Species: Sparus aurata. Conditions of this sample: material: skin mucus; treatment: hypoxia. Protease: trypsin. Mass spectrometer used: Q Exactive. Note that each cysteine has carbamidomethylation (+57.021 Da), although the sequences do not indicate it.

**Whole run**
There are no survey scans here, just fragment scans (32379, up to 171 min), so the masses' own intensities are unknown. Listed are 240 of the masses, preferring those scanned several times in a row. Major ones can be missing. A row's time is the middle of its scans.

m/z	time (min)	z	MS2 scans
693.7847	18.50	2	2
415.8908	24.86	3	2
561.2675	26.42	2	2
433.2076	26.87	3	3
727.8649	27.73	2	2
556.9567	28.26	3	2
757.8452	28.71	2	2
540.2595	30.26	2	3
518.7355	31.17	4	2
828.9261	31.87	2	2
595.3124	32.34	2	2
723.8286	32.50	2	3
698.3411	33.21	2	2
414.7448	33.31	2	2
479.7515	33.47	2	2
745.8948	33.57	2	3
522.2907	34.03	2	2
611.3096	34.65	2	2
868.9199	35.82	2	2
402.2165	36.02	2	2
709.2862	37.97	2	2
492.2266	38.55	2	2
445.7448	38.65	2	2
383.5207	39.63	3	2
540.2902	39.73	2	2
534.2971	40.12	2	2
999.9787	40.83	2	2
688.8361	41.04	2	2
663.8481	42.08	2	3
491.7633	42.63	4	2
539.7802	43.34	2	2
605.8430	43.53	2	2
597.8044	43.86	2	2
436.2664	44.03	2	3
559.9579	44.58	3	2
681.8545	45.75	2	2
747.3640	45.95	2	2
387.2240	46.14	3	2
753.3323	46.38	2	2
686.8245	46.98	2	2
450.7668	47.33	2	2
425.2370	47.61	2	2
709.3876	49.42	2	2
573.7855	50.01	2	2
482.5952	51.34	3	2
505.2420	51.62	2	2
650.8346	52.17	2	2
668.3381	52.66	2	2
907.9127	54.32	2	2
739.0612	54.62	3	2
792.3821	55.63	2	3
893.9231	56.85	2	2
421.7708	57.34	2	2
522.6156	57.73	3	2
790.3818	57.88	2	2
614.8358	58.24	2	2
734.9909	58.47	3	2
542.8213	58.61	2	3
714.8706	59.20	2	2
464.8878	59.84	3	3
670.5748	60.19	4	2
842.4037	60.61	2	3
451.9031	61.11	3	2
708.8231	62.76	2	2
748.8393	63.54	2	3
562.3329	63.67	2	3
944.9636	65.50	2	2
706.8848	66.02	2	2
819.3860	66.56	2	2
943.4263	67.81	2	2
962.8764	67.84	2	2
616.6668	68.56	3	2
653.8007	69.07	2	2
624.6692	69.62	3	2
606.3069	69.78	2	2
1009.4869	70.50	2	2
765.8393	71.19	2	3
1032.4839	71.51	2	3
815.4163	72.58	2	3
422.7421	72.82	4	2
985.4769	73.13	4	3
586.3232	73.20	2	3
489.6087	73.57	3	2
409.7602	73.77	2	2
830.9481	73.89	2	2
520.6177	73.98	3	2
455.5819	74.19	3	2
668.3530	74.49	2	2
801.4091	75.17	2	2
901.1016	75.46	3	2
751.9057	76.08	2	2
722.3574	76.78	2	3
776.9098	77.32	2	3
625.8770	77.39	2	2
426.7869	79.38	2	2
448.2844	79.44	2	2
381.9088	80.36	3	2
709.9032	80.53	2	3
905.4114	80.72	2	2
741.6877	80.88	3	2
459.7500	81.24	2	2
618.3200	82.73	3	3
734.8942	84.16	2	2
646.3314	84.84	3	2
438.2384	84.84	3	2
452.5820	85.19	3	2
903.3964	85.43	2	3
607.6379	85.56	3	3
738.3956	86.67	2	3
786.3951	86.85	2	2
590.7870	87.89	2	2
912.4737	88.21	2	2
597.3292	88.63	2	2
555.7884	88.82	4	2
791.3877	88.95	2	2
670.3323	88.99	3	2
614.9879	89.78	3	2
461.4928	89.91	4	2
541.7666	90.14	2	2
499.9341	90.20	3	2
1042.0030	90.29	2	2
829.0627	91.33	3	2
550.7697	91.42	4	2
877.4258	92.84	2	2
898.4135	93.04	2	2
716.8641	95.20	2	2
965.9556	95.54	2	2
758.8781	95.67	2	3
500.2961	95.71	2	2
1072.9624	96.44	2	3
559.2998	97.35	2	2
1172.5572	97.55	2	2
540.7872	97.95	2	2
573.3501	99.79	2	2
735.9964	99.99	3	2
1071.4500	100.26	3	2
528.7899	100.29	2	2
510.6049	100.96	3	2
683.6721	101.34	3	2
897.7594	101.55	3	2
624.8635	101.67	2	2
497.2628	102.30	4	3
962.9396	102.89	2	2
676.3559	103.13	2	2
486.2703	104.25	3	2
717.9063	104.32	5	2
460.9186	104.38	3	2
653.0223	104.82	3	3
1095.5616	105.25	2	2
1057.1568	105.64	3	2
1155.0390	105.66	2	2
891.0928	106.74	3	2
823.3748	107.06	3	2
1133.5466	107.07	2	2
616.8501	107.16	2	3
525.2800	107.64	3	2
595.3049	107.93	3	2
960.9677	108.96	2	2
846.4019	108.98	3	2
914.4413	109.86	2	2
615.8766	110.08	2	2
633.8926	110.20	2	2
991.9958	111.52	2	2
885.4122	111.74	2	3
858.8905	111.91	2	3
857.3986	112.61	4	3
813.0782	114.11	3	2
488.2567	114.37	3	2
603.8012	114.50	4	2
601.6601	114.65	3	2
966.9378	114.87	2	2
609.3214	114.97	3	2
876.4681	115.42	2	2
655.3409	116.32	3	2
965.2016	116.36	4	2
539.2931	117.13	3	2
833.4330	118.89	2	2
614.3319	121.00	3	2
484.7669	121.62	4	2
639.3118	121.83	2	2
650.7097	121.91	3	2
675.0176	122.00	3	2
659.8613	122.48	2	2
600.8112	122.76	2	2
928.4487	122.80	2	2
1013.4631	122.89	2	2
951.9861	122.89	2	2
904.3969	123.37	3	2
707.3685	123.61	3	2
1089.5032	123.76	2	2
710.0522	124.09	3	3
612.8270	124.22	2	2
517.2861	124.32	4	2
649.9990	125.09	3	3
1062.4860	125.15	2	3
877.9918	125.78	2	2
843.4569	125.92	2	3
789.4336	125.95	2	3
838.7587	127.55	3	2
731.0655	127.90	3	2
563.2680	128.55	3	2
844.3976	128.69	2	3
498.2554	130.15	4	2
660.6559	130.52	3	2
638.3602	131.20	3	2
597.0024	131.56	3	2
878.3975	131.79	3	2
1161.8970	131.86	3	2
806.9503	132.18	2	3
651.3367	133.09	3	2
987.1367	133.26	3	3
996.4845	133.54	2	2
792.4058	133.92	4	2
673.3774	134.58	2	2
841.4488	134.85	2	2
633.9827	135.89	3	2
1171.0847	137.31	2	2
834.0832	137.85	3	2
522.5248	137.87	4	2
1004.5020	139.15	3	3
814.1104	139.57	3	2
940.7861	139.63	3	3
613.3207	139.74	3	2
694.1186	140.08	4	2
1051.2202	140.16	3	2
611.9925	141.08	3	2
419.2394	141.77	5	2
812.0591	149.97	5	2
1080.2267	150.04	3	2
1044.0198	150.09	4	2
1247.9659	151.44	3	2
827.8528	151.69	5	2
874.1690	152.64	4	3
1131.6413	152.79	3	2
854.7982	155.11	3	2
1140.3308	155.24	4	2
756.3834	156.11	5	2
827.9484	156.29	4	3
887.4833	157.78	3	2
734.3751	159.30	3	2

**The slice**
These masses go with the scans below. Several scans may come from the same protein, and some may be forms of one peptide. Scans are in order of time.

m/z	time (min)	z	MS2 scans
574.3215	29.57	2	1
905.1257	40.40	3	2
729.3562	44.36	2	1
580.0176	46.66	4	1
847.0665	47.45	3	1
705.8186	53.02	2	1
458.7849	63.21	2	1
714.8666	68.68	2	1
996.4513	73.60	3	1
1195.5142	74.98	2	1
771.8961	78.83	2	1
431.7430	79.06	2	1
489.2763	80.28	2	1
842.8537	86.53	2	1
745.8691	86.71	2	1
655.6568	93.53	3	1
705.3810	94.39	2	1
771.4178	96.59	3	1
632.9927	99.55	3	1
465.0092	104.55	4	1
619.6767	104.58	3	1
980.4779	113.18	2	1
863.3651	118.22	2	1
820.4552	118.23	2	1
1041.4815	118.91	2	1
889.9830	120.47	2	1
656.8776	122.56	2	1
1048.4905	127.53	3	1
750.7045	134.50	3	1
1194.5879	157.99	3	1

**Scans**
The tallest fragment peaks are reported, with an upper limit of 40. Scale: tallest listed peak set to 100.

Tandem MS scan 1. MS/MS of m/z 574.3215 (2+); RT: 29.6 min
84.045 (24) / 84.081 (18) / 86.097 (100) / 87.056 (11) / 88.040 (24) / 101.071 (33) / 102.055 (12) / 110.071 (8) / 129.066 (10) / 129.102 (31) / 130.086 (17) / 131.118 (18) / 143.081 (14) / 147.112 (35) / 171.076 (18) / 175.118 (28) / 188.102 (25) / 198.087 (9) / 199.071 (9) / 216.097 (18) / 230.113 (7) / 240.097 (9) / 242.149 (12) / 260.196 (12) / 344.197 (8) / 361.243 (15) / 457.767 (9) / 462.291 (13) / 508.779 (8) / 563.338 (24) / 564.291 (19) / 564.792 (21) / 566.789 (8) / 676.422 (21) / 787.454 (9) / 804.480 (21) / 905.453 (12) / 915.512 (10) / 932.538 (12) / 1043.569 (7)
Suggested sequence: NTQQLTTTIK
Reliability: near certain
Peak labels: 84.045 -> Imm-Q-NH3 | 84.081 -> Imm-K-NH3 | 86.097 -> Imm-L/I | 87.056 -> a1 | 101.071 -> Imm-Q | 129.102 -> y1-H2O | 130.086 -> y1-NH3 | 147.112 -> y1 | 188.102 -> a2 | 198.087 -> b2-H2O | 199.071 -> b2-NH3 | 216.097 -> b2 | 230.113 -> int TQ | 242.149 -> int QL | 260.196 -> y2 | 361.243 -> y3 | 457.767 -> y8-H2O(2+) | 462.291 -> y4 | 508.779 -> y9-NH3(2+) | 563.338 -> y5 | 676.422 -> y6 | 787.454 -> y7-NH3 | 804.480 -> y7 | 915.512 -> y8-NH3 | 932.538 -> y8

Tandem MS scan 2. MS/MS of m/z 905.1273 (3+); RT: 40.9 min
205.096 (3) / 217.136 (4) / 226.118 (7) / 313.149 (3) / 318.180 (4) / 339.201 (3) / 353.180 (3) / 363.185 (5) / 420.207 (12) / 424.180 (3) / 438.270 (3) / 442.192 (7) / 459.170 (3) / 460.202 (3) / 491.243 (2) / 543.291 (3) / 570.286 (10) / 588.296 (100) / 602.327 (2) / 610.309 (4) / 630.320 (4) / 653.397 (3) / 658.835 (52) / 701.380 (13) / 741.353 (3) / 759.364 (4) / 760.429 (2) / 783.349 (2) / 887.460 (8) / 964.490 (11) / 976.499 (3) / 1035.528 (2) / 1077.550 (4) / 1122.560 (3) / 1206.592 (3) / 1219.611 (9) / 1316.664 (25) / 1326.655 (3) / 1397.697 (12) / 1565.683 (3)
Suggested sequence: SKPQLVSQDSGAGAAPPSAPTSTTTSAAK
Reliability: very likely
Peak labels: 339.201 -> int PQL | 353.180 -> int APPS | 438.270 -> int PQLV | 610.309 -> y13(2+) | 653.397 -> b6 | 658.835 -> y14(2+) | 964.490 -> y10 | 1035.528 -> y11 | 1122.560 -> y12 | 1219.611 -> y13 | 1316.664 -> y14 | 1326.655 -> b14 | 1397.697 -> b15

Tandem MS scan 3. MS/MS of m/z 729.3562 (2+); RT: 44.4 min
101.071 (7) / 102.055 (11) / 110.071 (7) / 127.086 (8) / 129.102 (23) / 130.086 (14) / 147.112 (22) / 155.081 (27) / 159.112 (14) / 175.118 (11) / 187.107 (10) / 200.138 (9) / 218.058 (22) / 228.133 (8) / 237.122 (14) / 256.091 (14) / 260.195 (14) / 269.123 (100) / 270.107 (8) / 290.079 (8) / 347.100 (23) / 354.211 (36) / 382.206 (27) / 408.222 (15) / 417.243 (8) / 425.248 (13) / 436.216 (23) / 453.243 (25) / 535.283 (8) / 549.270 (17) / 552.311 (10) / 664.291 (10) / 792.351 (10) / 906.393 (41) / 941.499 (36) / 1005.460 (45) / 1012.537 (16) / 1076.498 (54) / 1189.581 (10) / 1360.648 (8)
Suggested sequence: GCEVAPDVNVAAQK
Reliability: very likely
Peak labels: 101.071 -> Imm-Q | 102.055 -> Imm-E | 129.102 -> y1-H2O | 130.086 -> y1-NH3 | 147.112 -> y1 | 218.058 -> b2 | 347.100 -> b3 | 417.243 -> y4 | 941.499 -> y9 | 1012.537 -> y10
Another precursor seems to contribute: PGNLAVNQDCELK (2+), giving 155.081 -> b2 | 260.195 -> y2 | 269.123 -> b3 | 382.206 -> b4 | 453.243 -> b5 | 549.270 -> y4 | 552.311 -> b6 | 664.291 -> y5 | 792.351 -> y6 | 906.393 -> y7 | 1005.460 -> y8 | 1076.498 -> y9 | 1189.581 -> y10 | 1360.648 -> y12

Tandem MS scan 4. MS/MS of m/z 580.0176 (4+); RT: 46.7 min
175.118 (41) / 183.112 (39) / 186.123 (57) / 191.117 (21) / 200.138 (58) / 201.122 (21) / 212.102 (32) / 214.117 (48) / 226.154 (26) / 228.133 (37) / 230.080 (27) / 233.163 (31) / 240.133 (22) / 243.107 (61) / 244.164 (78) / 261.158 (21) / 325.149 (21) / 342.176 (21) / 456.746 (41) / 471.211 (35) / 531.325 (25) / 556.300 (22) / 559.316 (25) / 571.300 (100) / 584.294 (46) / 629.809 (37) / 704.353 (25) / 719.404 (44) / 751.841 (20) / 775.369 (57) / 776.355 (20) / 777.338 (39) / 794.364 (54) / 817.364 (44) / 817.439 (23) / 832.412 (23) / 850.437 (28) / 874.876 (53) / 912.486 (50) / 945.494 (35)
Suggested sequence: GGQVNLDMEDHRDEDFSKPK
Reliability: very likely
Peak labels: 226.154 -> y2-H2O | 243.107 -> b3 | 244.164 -> y2 | 325.149 -> b4-NH3 | 342.176 -> b4 | 629.809 -> y10(2+) | 704.353 -> y6-NH3 | 751.841 -> y12(2+) | 817.364 -> y13(2+) | 832.412 -> y7-H2O | 874.876 -> y14(2+)

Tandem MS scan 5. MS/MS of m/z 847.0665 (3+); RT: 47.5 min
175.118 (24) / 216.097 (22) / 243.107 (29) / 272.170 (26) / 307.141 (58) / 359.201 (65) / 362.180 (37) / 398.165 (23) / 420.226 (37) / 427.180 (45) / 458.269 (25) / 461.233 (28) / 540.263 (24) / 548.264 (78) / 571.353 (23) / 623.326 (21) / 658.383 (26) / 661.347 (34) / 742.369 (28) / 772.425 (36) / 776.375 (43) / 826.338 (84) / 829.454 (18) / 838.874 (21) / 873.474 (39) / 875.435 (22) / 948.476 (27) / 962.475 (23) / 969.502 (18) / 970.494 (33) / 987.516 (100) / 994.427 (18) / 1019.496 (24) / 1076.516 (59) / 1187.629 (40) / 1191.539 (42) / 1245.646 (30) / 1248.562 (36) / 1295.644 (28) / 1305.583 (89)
Suggested sequence: TNSGSHGNAPANDESINTNSLVSPR
Reliability: near certain
Peak labels: 175.118 -> y1 | 216.097 -> b2 | 243.107 -> int GNA | 272.170 -> y2 | 359.201 -> y3 | 398.165 -> int PAND | 458.269 -> y4 | 571.353 -> y5 | 658.383 -> y6 | 772.425 -> y7 | 826.338 -> b9 | 873.474 -> y8 | 969.502 -> y9-H2O | 970.494 -> y9-NH3 | 987.516 -> y9 | 994.427 -> b11 | 1187.629 -> y11

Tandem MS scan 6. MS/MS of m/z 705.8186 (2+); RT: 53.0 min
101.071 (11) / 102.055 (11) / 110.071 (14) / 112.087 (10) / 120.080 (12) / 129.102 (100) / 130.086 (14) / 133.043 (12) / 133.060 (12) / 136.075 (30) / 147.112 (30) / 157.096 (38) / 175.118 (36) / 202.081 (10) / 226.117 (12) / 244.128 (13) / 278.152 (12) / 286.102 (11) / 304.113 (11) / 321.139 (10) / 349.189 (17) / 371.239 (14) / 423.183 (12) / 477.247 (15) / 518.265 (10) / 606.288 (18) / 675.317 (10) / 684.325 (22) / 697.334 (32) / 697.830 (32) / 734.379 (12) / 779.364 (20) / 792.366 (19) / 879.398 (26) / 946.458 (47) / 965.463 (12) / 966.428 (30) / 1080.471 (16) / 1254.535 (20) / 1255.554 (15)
Suggested sequence: GVSSNSSWEQAMK
Reliability: near certain
Peak labels: 101.071 -> Imm-Q | 102.055 -> Imm-E | 129.102 -> a2 | 130.086 -> y1-NH3 | 147.112 -> y1 | 157.096 -> b2 | 202.081 -> int SN | 226.117 -> b3-H2O | 244.128 -> b3 | 278.152 -> y2 | 349.189 -> y3 | 477.247 -> y4 | 606.288 -> y5 | 792.366 -> y6 | 879.398 -> y7 | 966.428 -> y8 | 1080.471 -> y9 | 1254.535 -> y11

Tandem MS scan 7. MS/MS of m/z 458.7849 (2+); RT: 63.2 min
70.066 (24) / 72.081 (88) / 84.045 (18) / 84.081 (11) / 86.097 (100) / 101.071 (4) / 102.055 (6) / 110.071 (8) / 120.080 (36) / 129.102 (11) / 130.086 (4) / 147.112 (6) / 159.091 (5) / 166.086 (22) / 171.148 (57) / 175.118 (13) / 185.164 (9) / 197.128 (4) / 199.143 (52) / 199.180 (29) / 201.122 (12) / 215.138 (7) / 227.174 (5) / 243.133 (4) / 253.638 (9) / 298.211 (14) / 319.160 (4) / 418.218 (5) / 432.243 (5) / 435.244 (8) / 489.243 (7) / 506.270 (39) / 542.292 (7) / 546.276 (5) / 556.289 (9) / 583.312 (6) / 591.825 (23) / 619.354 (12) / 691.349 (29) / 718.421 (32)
Suggested sequence: VVVIPYAR
Reliability: near certain
Peak labels: 70.066 -> Imm-P | 72.081 -> Imm-V | 86.097 -> Imm-L/I | 171.148 -> a2 | 175.118 -> y1 | 199.143 -> b2 | 253.638 -> y4(2+) | 298.211 -> b3 | 489.243 -> y4-NH3 | 506.270 -> y4 | 619.354 -> y5 | 718.421 -> y6

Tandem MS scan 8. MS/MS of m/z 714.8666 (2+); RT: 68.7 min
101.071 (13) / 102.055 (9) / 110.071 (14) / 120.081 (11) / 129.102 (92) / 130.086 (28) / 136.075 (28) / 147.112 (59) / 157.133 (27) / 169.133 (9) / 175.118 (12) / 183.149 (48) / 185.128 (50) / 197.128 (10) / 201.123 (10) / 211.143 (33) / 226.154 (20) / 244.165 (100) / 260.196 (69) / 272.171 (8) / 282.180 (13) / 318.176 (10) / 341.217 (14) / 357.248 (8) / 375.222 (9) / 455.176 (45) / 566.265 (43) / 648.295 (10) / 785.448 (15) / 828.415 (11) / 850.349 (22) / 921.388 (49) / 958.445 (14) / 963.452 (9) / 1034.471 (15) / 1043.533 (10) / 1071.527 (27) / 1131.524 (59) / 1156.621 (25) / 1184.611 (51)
Suggested sequence: ALIPLASDNTDNGK
Reliability: near certain
Peak labels: 129.102 -> y1-H2O | 130.086 -> y1-NH3 | 147.112 -> y1 | 157.133 -> a2 | 185.128 -> b2 | 282.180 -> int PLA | 318.176 -> y3 | 566.265 -> y11(2+) | 648.295 -> y6 | 850.349 -> y8 | 921.388 -> y9 | 1034.471 -> y10 | 1131.524 -> y11

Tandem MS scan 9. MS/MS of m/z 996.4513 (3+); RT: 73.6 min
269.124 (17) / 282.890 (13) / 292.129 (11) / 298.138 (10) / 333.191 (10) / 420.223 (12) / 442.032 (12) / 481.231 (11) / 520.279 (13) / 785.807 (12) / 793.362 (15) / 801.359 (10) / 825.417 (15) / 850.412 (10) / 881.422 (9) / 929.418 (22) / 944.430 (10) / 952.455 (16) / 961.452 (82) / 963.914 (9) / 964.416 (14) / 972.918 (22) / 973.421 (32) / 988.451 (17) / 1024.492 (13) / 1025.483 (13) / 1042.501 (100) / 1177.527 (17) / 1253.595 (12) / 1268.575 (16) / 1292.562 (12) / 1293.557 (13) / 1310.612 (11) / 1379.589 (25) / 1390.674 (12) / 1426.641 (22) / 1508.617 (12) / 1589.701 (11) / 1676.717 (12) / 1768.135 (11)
Suggested sequence: unassigned

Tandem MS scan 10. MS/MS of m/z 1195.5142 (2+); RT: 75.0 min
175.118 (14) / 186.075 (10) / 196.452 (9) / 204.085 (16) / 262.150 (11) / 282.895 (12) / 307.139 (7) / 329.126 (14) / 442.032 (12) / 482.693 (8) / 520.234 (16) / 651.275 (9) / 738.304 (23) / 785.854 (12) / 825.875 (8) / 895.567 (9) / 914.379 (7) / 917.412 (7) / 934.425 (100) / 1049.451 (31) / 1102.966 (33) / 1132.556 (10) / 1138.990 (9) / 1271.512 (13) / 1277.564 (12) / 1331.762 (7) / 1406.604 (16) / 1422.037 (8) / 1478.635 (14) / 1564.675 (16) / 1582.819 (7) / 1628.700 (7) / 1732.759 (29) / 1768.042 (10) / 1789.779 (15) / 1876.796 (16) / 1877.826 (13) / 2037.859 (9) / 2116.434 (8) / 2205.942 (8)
Suggested sequence: NAPACSGPASAEEVDPVSMEESR
Reliability: near certain
Peak labels: 175.118 -> y1 | 262.150 -> y2 | 329.126 -> int PAC | 520.234 -> y4 | 651.275 -> y5 | 738.304 -> y6 | 934.425 -> y8 | 1049.451 -> y9 | 1102.966 -> y21(2+) | 1277.564 -> y11 | 1406.604 -> y12 | 1564.675 -> y14 | 1732.759 -> y16 | 1789.779 -> y17 | 1876.796 -> y18

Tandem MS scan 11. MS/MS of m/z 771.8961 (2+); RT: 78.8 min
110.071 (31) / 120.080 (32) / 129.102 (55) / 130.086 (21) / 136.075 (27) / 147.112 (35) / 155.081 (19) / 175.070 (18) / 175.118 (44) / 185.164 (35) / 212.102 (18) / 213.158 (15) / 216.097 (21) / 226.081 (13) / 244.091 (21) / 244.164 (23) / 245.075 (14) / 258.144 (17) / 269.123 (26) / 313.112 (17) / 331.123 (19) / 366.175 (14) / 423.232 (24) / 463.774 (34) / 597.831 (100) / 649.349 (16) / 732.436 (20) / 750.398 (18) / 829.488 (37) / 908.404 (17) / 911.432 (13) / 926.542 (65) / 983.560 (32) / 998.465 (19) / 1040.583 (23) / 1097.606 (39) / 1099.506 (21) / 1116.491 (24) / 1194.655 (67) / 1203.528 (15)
Suggested sequence: SSSSPGGGPPPIVTFR
Reliability: near certain
Peak labels: 120.080 -> Imm-F | 155.081 -> int PG | 175.070 -> b2 | 175.118 -> y1 | 185.164 -> int IV-CO | 212.102 -> int PGG | 213.158 -> int IV | 244.091 -> b3-H2O | 269.123 -> int PGGG | 331.123 -> b4-H2O | 366.175 -> int PGGGP | 423.232 -> y3 | 463.774 -> y8(2+) | 597.831 -> y12(2+) | 732.436 -> y6 | 829.488 -> y7 | 908.404 -> b11 | 926.542 -> y8 | 983.560 -> y9 | 1040.583 -> y10 | 1097.606 -> y11 | 1194.655 -> y12

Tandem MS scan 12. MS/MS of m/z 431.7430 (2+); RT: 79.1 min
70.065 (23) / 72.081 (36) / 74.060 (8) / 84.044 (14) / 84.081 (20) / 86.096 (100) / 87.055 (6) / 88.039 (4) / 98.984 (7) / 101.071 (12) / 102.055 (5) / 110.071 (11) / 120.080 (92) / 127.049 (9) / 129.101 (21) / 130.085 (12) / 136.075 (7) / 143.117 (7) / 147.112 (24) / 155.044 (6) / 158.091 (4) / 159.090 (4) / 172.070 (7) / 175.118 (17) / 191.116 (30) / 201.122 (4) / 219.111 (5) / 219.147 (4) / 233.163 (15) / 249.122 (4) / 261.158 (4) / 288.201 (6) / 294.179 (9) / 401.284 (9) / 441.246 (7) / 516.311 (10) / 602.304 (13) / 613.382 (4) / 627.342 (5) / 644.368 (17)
Suggested sequence: AFQDLLR
Reliability: near certain
Peak labels: 84.044 -> Imm-Q-NH3 | 86.096 -> Imm-L/I | 88.039 -> Imm-D | 101.071 -> Imm-Q | 120.080 -> Imm-F | 158.091 -> y1-NH3 | 175.118 -> y1 | 191.116 -> a2 | 219.111 -> b2 | 288.201 -> y2 | 401.284 -> y3 | 516.311 -> y4 | 627.342 -> y5-NH3 | 644.368 -> y5

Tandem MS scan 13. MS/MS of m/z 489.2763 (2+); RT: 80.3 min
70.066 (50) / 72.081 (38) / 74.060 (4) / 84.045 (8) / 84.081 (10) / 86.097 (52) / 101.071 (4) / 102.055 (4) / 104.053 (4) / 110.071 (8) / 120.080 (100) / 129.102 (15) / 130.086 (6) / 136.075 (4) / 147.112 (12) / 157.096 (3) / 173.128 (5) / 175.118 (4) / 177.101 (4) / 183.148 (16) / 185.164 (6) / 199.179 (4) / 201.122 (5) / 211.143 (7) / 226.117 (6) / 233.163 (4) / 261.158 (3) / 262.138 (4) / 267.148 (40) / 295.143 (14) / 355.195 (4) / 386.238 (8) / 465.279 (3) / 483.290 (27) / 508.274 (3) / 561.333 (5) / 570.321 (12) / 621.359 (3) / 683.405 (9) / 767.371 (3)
Suggested sequence: FFLSPPAAK
Reliability: near certain
Peak labels: 70.066 -> Imm-P | 84.081 -> Imm-K-NH3 | 86.097 -> Imm-L/I | 120.080 -> Imm-F | 129.102 -> y1-H2O | 130.086 -> y1-NH3 | 147.112 -> y1 | 201.122 -> y2-NH3 | 233.163 -> int FL-CO | 261.158 -> int FL | 267.148 -> a2 | 295.143 -> b2 | 386.238 -> y4 | 483.290 -> y5 | 570.321 -> y6 | 683.405 -> y7

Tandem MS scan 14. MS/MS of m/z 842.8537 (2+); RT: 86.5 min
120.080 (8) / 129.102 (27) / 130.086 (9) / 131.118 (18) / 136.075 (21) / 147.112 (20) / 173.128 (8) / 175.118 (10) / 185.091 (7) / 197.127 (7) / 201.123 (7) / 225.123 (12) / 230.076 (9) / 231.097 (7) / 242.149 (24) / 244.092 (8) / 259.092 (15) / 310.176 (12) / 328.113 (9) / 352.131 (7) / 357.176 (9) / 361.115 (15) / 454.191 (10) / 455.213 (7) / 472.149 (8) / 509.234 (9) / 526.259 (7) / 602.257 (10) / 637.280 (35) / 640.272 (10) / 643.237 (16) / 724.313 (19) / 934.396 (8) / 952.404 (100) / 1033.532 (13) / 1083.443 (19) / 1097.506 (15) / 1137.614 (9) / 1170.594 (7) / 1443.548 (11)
Suggested sequence: LQDNMMPMSPDDYK
Reliability: near certain
Peak labels: 129.102 -> y1-H2O | 130.086 -> y1-NH3 | 136.075 -> Imm-Y | 147.112 -> y1 | 185.091 -> int SP | 225.123 -> b2-NH3 | 230.076 -> int DN | 242.149 -> b2 | 244.092 -> int QD | 310.176 -> y2 | 328.113 -> int PDD | 357.176 -> b3 | 361.115 -> int DNM | 454.191 -> b4-NH3 | 602.257 -> b5 | 637.280 -> y5 | 643.237 -> int PMSPDD | 724.313 -> y6 | 934.396 -> y8-H2O | 952.404 -> y8 | 1083.443 -> y9 | 1443.548 -> y12

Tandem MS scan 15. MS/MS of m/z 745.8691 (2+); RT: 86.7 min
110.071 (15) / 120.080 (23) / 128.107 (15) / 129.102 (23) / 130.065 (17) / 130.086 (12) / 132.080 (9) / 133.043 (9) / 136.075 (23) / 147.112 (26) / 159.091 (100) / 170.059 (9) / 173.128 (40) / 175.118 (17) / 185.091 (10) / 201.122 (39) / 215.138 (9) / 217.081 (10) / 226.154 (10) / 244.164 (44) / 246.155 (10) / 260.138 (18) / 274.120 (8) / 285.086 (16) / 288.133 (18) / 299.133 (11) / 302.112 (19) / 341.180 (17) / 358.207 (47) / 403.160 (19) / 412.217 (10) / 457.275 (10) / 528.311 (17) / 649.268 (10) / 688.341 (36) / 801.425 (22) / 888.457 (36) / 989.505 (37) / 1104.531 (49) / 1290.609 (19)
Suggested sequence: VTWDTSLCAVNPK
Reliability: near certain
Peak labels: 129.102 -> y1-H2O | 130.086 -> y1-NH3 | 133.043 -> Imm-C(cam) | 147.112 -> y1 | 159.091 -> Imm-W | 173.128 -> a2 | 201.122 -> b2 | 217.081 -> int DT | 226.154 -> y2-H2O | 244.164 -> y2 | 260.138 -> int TW-CO | 274.120 -> int LC | 288.133 -> int TW | 302.112 -> int WD | 341.180 -> y3-NH3 | 358.207 -> y3 | 403.160 -> int TWD | 457.275 -> y4 | 528.311 -> y5 | 688.341 -> y6 | 801.425 -> y7 | 888.457 -> y8 | 989.505 -> y9 | 1104.531 -> y10 | 1290.609 -> y11

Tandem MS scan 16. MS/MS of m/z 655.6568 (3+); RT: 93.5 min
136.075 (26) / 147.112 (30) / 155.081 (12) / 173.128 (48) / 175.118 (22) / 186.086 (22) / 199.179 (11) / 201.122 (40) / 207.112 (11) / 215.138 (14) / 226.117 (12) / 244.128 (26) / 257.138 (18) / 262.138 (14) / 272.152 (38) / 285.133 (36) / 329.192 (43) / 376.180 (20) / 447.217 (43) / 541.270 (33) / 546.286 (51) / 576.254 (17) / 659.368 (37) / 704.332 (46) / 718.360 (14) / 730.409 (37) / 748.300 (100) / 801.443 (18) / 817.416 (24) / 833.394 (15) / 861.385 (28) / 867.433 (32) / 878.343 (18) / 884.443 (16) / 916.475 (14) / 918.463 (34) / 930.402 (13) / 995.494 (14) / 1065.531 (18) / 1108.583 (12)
Suggested sequence: HFSGFGDISTNAAIVANDK with an M+1 precursor
Reliability: very likely
Peak labels: 147.112 -> y1 | 173.128 -> int IS-CO | 186.086 -> int NA | 201.122 -> int IS | 244.128 -> y2-H2O | 257.138 -> a2 | 262.138 -> y2 | 285.133 -> b2 | 376.180 -> y3 | 447.217 -> y4 | 546.286 -> y5 | 576.254 -> b5 | 659.368 -> y6 | 730.409 -> y7 | 748.300 -> b7 | 801.443 -> y8 | 833.394 -> a8 | 861.385 -> b8 | 930.402 -> b9-H2O

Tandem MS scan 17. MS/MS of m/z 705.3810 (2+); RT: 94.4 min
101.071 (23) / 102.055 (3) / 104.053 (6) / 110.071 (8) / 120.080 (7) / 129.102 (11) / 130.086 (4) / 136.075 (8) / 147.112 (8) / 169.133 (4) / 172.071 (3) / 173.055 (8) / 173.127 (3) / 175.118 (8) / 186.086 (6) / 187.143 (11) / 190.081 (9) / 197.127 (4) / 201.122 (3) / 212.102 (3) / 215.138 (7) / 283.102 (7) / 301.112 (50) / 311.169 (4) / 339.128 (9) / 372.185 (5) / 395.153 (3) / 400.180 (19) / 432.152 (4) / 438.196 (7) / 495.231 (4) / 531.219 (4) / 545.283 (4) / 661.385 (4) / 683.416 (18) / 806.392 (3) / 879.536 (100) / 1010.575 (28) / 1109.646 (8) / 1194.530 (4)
Suggested sequence: DGQVMPVPNVVVR
Reliability: near certain
Peak labels: 101.071 -> Imm-Q | 104.053 -> Imm-M | 169.133 -> int PV-CO | 173.055 -> b2 | 175.118 -> y1 | 186.086 -> int GQ | 197.127 -> int PV | 212.102 -> int PN | 283.102 -> b3-H2O | 301.112 -> b3 | 311.169 -> int VPN | 372.185 -> a4 | 400.180 -> b4 | 531.219 -> b5 | 683.416 -> y6 | 879.536 -> y8 | 1010.575 -> y9 | 1109.646 -> y10

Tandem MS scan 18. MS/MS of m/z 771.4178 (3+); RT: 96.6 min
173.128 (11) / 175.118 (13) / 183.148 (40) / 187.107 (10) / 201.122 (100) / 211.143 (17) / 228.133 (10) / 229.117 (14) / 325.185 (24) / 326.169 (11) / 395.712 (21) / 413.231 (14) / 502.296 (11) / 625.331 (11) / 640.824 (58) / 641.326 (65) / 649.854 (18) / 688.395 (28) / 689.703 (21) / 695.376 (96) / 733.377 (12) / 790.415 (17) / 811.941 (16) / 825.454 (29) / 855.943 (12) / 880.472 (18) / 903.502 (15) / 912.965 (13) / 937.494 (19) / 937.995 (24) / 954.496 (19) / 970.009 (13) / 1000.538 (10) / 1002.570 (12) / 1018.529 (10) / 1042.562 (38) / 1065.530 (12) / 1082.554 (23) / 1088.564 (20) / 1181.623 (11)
Suggested sequence: DIPINHSLQLVQEHSVQNLK
Reliability: near certain
Peak labels: 183.148 -> int IP-CO | 187.107 -> int SV | 201.122 -> a2 | 211.143 -> int IP | 228.133 -> int IN | 229.117 -> b2 | 325.185 -> int PIN | 326.169 -> b3 | 413.231 -> y7(2+) | 502.296 -> y4 | 688.395 -> y6 | 695.376 -> y18(3+) | 811.941 -> y14(2+) | 825.454 -> y7 | 880.472 -> y15(2+) | 937.494 -> y16(2+) | 937.995 -> y16(2+) iso1 | 954.496 -> y8 | 970.009 -> b17(2+) | 1018.529 -> b9 | 1042.562 -> y18(2+) | 1065.530 -> y9-NH3 | 1082.554 -> y9 | 1181.623 -> y10

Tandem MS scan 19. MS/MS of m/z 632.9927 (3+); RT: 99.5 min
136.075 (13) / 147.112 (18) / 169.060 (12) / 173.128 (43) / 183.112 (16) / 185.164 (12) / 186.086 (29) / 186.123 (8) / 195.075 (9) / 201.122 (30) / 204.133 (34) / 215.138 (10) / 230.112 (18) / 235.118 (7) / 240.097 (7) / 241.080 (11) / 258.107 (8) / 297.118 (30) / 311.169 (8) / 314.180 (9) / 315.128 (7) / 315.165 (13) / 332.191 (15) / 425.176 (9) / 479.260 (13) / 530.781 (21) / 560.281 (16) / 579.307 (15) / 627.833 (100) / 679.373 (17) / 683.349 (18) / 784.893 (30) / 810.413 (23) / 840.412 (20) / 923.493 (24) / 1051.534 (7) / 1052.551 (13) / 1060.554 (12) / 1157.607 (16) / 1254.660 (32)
Suggested sequence: none found

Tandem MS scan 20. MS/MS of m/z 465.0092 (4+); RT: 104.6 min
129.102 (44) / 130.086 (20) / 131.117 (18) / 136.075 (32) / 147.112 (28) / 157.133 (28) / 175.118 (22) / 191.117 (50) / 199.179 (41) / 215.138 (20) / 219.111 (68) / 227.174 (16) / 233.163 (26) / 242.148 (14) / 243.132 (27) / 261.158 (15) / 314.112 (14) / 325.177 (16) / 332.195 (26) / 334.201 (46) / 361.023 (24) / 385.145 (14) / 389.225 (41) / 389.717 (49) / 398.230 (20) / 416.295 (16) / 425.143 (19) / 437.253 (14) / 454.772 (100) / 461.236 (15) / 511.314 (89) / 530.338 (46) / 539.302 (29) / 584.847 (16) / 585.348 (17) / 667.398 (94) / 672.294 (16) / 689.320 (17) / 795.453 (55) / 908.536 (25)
Suggested sequence: FALENNFLLQHNIRK
Reliability: near certain
Peak labels: 129.102 -> y1-H2O | 130.086 -> y1-NH3 | 147.112 -> y1 | 191.117 -> a2 | 199.179 -> int LL-CO | 215.138 -> int LE-CO | 219.111 -> b2 | 227.174 -> int LL | 233.163 -> int FL-CO | 242.148 -> int LQ | 243.132 -> int LE | 261.158 -> int FL | 332.195 -> b3 | 334.201 -> y5(2+) | 389.717 -> y6-NH3(2+) | 398.230 -> y6(2+) | 416.295 -> y3 | 454.772 -> y7(2+) | 461.236 -> b4 | 511.314 -> y8(2+) | 530.338 -> y4 | 584.847 -> y9(2+) | 585.348 -> y9(2+) iso1 | 667.398 -> y5 | 672.294 -> b6-NH3 | 689.320 -> b6 | 795.453 -> y6 | 908.536 -> y7

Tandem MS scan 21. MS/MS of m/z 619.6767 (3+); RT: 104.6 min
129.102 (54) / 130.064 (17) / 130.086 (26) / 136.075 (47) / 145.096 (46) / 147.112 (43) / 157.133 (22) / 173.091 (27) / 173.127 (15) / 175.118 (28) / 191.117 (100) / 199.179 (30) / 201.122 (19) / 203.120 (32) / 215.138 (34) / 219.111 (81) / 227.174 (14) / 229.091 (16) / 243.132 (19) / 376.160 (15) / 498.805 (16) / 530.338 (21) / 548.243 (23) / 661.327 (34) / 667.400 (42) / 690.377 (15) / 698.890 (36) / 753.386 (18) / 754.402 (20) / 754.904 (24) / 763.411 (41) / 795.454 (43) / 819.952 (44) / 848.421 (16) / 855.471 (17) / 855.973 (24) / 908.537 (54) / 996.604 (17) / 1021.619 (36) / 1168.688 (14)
The same neutral mass as scan 20, at another charge and at about the same time. Recurring here: that scan's b2, y1, y4, y5, y6 and y7.
Suggested sequence: FALENNFLLQHNIRK
Reliability: near certain
Peak labels: 129.102 -> y1-H2O | 130.086 -> y1-NH3 | 147.112 -> y1 | 191.117 -> a2 | 199.179 -> int LL-CO | 215.138 -> int LE-CO | 219.111 -> b2 | 227.174 -> int LL | 229.091 -> int NN | 243.132 -> int LE | 376.160 -> int NNF | 530.338 -> y4 | 667.400 -> y5 | 690.377 -> y11-NH3(2+) | 698.890 -> y11(2+) | 754.402 -> y12-H2O(2+) | 754.904 -> y12-NH3(2+) | 763.411 -> y12(2+) | 795.454 -> y6 | 819.952 -> y13(2+) | 855.471 -> y14(2+) | 855.973 -> y14(2+) iso1 | 908.537 -> y7 | 1021.619 -> y8 | 1168.688 -> y9

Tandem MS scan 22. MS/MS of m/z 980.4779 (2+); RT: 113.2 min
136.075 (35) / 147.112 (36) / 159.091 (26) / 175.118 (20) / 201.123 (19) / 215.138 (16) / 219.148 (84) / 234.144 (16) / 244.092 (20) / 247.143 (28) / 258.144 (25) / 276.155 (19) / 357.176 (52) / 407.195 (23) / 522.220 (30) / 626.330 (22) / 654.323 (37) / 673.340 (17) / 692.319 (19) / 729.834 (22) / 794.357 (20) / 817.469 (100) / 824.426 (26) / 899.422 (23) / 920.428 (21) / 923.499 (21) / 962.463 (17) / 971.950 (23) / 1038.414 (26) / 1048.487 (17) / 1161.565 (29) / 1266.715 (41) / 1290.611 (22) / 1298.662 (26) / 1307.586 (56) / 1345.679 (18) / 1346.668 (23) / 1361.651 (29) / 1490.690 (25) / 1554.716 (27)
Suggested sequence: LDQLEAELQDLNSQESK
Reliability: near certain
Peak labels: 147.112 -> y1 | 201.123 -> a2 | 234.144 -> y2 | 357.176 -> b3 | 692.319 -> y6 | 920.428 -> y8 | 1048.487 -> y9 | 1161.565 -> y10 | 1290.611 -> y11 | 1361.651 -> y12 | 1490.690 -> y13

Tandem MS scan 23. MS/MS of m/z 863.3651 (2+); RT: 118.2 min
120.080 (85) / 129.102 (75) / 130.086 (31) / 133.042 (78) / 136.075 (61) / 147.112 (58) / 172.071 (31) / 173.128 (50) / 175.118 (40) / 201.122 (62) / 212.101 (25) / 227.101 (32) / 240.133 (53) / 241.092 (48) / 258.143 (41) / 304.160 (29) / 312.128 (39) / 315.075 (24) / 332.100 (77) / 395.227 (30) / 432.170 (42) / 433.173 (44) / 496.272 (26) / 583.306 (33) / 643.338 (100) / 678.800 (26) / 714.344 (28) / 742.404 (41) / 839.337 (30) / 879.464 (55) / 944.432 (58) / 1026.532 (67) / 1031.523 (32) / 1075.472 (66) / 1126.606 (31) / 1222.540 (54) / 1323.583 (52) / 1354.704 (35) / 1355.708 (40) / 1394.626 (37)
Suggested sequence: NGCATFMTEMSTFTK
Reliability: near certain
Peak labels: 120.080 -> Imm-F | 129.102 -> y1-H2O | 130.086 -> y1-NH3 | 133.042 -> Imm-C(cam) | 147.112 -> y1 | 172.071 -> b2 | 315.075 -> b3-NH3 | 332.100 -> b3 | 395.227 -> y3 | 496.272 -> y4 | 583.306 -> y5 | 714.344 -> y6 | 944.432 -> y8 | 1075.472 -> y9 | 1222.540 -> y10 | 1323.583 -> y11 | 1394.626 -> y12
Another precursor seems to contribute: ASVITQVFHVPLEER (2+), giving 175.118 -> y1 | 258.143 -> b3 | 304.160 -> y2 | 643.338 -> y5 | 742.404 -> y6 | 879.464 -> y7 | 1026.532 -> y8 | 1354.704 -> y11

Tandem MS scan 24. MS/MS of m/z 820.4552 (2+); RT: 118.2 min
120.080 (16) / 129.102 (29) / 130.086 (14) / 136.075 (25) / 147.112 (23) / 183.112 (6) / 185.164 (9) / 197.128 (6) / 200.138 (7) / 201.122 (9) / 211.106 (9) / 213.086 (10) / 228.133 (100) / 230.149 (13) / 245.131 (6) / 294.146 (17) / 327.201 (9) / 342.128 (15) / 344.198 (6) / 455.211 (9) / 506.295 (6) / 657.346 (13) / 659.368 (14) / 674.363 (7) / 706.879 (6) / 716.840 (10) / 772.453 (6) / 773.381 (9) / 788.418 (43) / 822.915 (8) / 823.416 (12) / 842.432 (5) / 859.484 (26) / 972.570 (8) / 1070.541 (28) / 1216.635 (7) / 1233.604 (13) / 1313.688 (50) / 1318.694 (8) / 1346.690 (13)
Suggested sequence: INVPDEISLGQDVIK
Reliability: very likely
Peak labels: 129.102 -> y1-H2O | 130.086 -> y1-NH3 | 147.112 -> y1 | 183.112 -> int IS-H2O | 197.128 -> int VP | 200.138 -> a2 | 201.122 -> int IS | 211.106 -> b2-NH3 | 213.086 -> int PD | 228.133 -> b2 | 327.201 -> b3 | 342.128 -> int PDE | 455.211 -> int PDEI | 657.346 -> y12(2+) | 659.368 -> y6 | 706.879 -> y13(2+) | 772.453 -> y7 | 859.484 -> y8 | 972.570 -> y9 | 1216.635 -> y11 | 1313.688 -> y12

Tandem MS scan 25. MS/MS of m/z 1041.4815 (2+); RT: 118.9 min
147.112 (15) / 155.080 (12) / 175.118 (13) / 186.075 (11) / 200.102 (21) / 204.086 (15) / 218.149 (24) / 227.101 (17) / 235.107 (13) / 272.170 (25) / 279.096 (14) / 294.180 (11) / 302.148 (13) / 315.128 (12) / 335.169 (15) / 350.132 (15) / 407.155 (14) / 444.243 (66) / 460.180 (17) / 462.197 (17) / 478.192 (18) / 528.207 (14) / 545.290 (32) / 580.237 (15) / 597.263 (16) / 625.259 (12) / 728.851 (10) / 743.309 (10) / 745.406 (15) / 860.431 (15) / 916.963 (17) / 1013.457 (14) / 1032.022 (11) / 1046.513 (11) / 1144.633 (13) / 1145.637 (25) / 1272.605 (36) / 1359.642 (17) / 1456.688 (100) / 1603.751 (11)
Suggested sequence: no reliable match

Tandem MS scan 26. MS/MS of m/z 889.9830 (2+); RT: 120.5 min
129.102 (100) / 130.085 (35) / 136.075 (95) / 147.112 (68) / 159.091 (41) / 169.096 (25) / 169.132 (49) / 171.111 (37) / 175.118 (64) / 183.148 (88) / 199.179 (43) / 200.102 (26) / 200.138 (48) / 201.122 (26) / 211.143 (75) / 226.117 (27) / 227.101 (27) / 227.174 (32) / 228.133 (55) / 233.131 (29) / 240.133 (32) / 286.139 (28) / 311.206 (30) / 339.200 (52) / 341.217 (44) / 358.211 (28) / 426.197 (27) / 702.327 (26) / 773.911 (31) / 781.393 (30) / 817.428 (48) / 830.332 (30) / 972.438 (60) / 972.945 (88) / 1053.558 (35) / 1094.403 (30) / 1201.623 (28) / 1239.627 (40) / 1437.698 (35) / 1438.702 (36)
Suggested sequence: LIEALADHVIVAAACGR
Reliability: very likely
Peak labels: 175.118 -> y1 | 199.179 -> a2 | 227.174 -> b2 | 817.428 -> y8 | 1053.558 -> y10 | 1239.627 -> y12

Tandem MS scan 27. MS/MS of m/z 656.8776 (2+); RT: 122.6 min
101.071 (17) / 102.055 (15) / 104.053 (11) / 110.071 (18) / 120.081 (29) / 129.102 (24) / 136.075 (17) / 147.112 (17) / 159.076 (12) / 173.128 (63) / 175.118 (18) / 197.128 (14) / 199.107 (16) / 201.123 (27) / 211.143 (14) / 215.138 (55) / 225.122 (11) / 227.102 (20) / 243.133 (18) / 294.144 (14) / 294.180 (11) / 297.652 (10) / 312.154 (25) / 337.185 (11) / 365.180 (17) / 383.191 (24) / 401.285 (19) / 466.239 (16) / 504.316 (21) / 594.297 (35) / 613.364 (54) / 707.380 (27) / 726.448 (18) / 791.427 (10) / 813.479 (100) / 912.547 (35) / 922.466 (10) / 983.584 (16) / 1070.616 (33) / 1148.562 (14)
Suggested sequence: ELSAVSLPDIIR
Reliability: near certain
Peak labels: 102.055 -> a1 | 159.076 -> int SA | 173.128 -> int LS-CO | 175.118 -> y1 | 201.123 -> int LS | 211.143 -> int LP | 215.138 -> a2 | 225.122 -> b2-H2O | 243.133 -> b2 | 312.154 -> b3-H2O | 383.191 -> b4-H2O | 401.285 -> y3 | 613.364 -> y5 | 726.448 -> y6 | 813.479 -> y7 | 912.547 -> y8 | 983.584 -> y9 | 1070.616 -> y10
Another precursor seems to contribute: HTQVQILPEMGETPLFK (3+), giving 147.112 -> y1 | 294.180 -> y2 | 466.239 -> b4 | 504.316 -> y4 | 594.297 -> b5 | 707.380 -> b6 | 791.427 -> y7 | 922.466 -> y8 | 1148.562 -> y10

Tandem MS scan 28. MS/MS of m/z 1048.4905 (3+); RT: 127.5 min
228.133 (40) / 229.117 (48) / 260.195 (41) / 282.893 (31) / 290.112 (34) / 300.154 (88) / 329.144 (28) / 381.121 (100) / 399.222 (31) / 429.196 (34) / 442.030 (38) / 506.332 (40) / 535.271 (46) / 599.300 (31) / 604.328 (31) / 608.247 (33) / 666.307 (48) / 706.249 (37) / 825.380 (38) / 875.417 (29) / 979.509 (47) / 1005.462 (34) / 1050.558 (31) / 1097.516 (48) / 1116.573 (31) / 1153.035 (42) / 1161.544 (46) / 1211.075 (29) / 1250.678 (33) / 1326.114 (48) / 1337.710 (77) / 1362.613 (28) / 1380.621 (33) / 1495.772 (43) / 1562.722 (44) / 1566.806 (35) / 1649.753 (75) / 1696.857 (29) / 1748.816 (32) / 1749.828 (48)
Suggested sequence: YGCLNDVQVSCVVSGSCAAHSLLMTTEGK
Reliability: very likely
Peak labels: 228.133 -> int LN | 329.144 -> int NDV | 381.121 -> b3 | 535.271 -> y5 | 608.247 -> b5 | 666.307 -> y6 | 706.249 -> b6-NH3 | 825.380 -> y16(2+) | 979.509 -> y9 | 1097.516 -> y21(2+) | 1116.573 -> y10 | 1153.035 -> y22-NH3(2+) | 1161.544 -> y22(2+) | 1211.075 -> y23(2+) | 1562.722 -> y15 | 1649.753 -> y16 | 1748.816 -> y17 | 1749.828 -> y17 iso1

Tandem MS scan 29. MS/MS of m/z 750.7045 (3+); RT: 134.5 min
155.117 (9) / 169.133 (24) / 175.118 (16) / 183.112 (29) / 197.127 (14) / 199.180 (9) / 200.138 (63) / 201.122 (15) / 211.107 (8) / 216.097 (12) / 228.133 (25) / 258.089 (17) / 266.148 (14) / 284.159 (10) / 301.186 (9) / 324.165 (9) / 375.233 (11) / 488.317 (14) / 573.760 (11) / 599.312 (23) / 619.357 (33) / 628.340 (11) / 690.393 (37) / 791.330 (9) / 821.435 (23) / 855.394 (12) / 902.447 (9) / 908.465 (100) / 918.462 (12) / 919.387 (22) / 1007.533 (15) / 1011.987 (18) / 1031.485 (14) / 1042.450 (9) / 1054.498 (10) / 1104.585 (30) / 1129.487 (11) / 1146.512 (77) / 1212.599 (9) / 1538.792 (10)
Suggested sequence: NLQDRFQEDPVSMAMIISR
Reliability: near certain
Peak labels: 169.133 -> int PV-CO | 175.118 -> y1 | 183.112 -> int IS-H2O | 197.127 -> int PV | 200.138 -> a2 | 201.122 -> int IS | 211.107 -> b2-NH3 | 228.133 -> b2 | 266.148 -> int PVS-H2O | 284.159 -> int PVS | 375.233 -> y3 | 488.317 -> y4 | 573.760 -> b9(2+) | 619.357 -> y5 | 690.393 -> y6 | 821.435 -> y7 | 902.447 -> b7 | 908.465 -> y8 | 1007.533 -> y9 | 1011.987 -> y17(2+) | 1031.485 -> b8 | 1104.585 -> y10 | 1129.487 -> b9-NH3 | 1146.512 -> b9

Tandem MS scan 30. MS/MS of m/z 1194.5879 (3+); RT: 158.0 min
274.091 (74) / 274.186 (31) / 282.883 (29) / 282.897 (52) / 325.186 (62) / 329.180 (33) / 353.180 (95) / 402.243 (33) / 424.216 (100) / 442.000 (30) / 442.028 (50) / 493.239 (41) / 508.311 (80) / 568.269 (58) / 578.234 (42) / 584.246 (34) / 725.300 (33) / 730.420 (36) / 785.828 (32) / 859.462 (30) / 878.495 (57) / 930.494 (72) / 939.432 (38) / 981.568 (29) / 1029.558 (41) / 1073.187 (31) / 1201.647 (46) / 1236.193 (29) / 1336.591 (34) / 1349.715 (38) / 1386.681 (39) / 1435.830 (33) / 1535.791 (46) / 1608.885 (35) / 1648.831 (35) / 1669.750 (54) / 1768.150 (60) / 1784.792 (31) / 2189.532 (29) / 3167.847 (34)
Suggested sequence: [Gln->pyro-Glu]-QQIACIGGPPNACVDQLQNWFTAVAESLQQVR
Reliability: very likely
Peak labels: 274.186 -> y2 | 325.186 -> a3 | 329.180 -> int SLQ | 353.180 -> b3 | 402.243 -> y3 | 424.216 -> b4 | 584.246 -> b5 | 730.420 -> y6 | 859.462 -> y7 | 930.494 -> y8 | 1029.558 -> y9 | 1201.647 -> y11 | 1648.831 -> y14

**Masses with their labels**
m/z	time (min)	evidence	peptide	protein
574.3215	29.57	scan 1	NTQQLTTTIK	Alpha-2-macroglobulin domain-containing protein (A0A671V1M2)
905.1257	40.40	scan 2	SKPQLVSQDSGAGAAPPSAPTSTTTSAAK	CORO1B
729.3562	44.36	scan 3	GCEVAPDVNVAAQK	FERMT3
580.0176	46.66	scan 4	GGQVNLDMEDHRDEDFSKPK	NSFL1C
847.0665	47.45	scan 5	TNSGSHGNAPANDESINTNSLVSPR	FERMT3
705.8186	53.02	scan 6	GVSSNSSWEQAMK	PRPF40A
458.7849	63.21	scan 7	VVVIPYAR	AACS
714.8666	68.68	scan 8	ALIPLASDNTDNGK	UNC45A
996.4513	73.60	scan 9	unlabelled	-
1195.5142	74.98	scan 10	NAPACSGPASAEEVDPVSMEESR	NRDC
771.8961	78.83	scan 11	SSSSPGGGPPPIVTFR	a variant or close relative of Alpha-2-macroglobulin domain-containing protein (A0A671V1M2)
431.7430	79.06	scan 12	AFQDLLR	UNC45A
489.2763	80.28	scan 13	FFLSPPAAK	STAT1
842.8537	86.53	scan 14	LQDNMMPMSPDDYK	STAT1
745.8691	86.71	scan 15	VTWDTSLCAVNPK	CORO1B
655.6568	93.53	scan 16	HFSGFGDISTNAAIVANDK with an M+1 precursor	a variant or close relative of HBE1
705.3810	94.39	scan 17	DGQVMPVPNVVVR	RCC2
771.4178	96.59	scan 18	DIPINHSLQLVQEHSVQNLK	Alpha-2-macroglobulin domain-containing protein (A0A671V1M2)
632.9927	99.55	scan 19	unlabelled	-
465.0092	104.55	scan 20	FALENNFLLQHNIRK	STAT1
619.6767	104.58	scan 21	FALENNFLLQHNIRK	STAT1
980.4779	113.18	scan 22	LDQLEAELQDLNSQESK	MYO18A
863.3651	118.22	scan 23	NGCATFMTEMSTFTK	Alpha-2-macroglobulin domain-containing protein (A0A671V1M2)
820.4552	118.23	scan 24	INVPDEISLGQDVIK	Alpha-2-macroglobulin domain-containing protein (A0A671V1M2)
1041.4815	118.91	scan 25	unlabelled	-
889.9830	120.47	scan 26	LIEALADHVIVAAACGR	RCC2
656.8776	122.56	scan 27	ELSAVSLPDIIR	STAT1
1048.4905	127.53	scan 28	YGCLNDVQVSCVVSGSCAAHSLLMTTEGK	RCC2
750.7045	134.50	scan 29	NLQDRFQEDPVSMAMIISR	STAT1
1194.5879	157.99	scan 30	[Gln->pyro-Glu]-QQIACIGGPPNACVDQLQNWFTAVAESLQQVR	STAT1

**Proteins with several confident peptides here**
- Scans 1, 11, 18, 23 and 24: 5 peptides of Alpha-2-macroglobulin domain-containing protein (LOC115568597, A0A671V1M2) or of its close relatives.
- Scans 2 and 15: 2 peptides of Coronin (CORO1B, A0A671W8P9). These scans cover residues 35-47 and 410-438 of its 504 residues.
- Scans 3 and 5: 2 peptides of FERM domain containing kindlin 3b (FERMT3, A0A671WZX9). These scans cover residues 406-419 and 482-506 of its 663 residues.
- Scans 8 and 12: 2 peptides of Unc-45 myosin chaperone A (UNC45A, A0A671Y6C2). These scans cover residues 117-123 and 670-683 of its 932 residues.
- Scans 13, 14, 20, 21, 27, 29 and 30: 6 peptides of Signal transducer and activator of transcription (STAT1, A0A671XHP9). These scans cover residues 71-85, 89-107, 241-272, 482-490, 634-645 and 713-726 of its 763 residues.
- Scans 17, 26 and 28: 3 peptides of Regulator of chromosome condensation 2 (RCC2, A0A671VEK8). These scans cover residues 124-152, 177-193 and 303-315 of its 504 residues.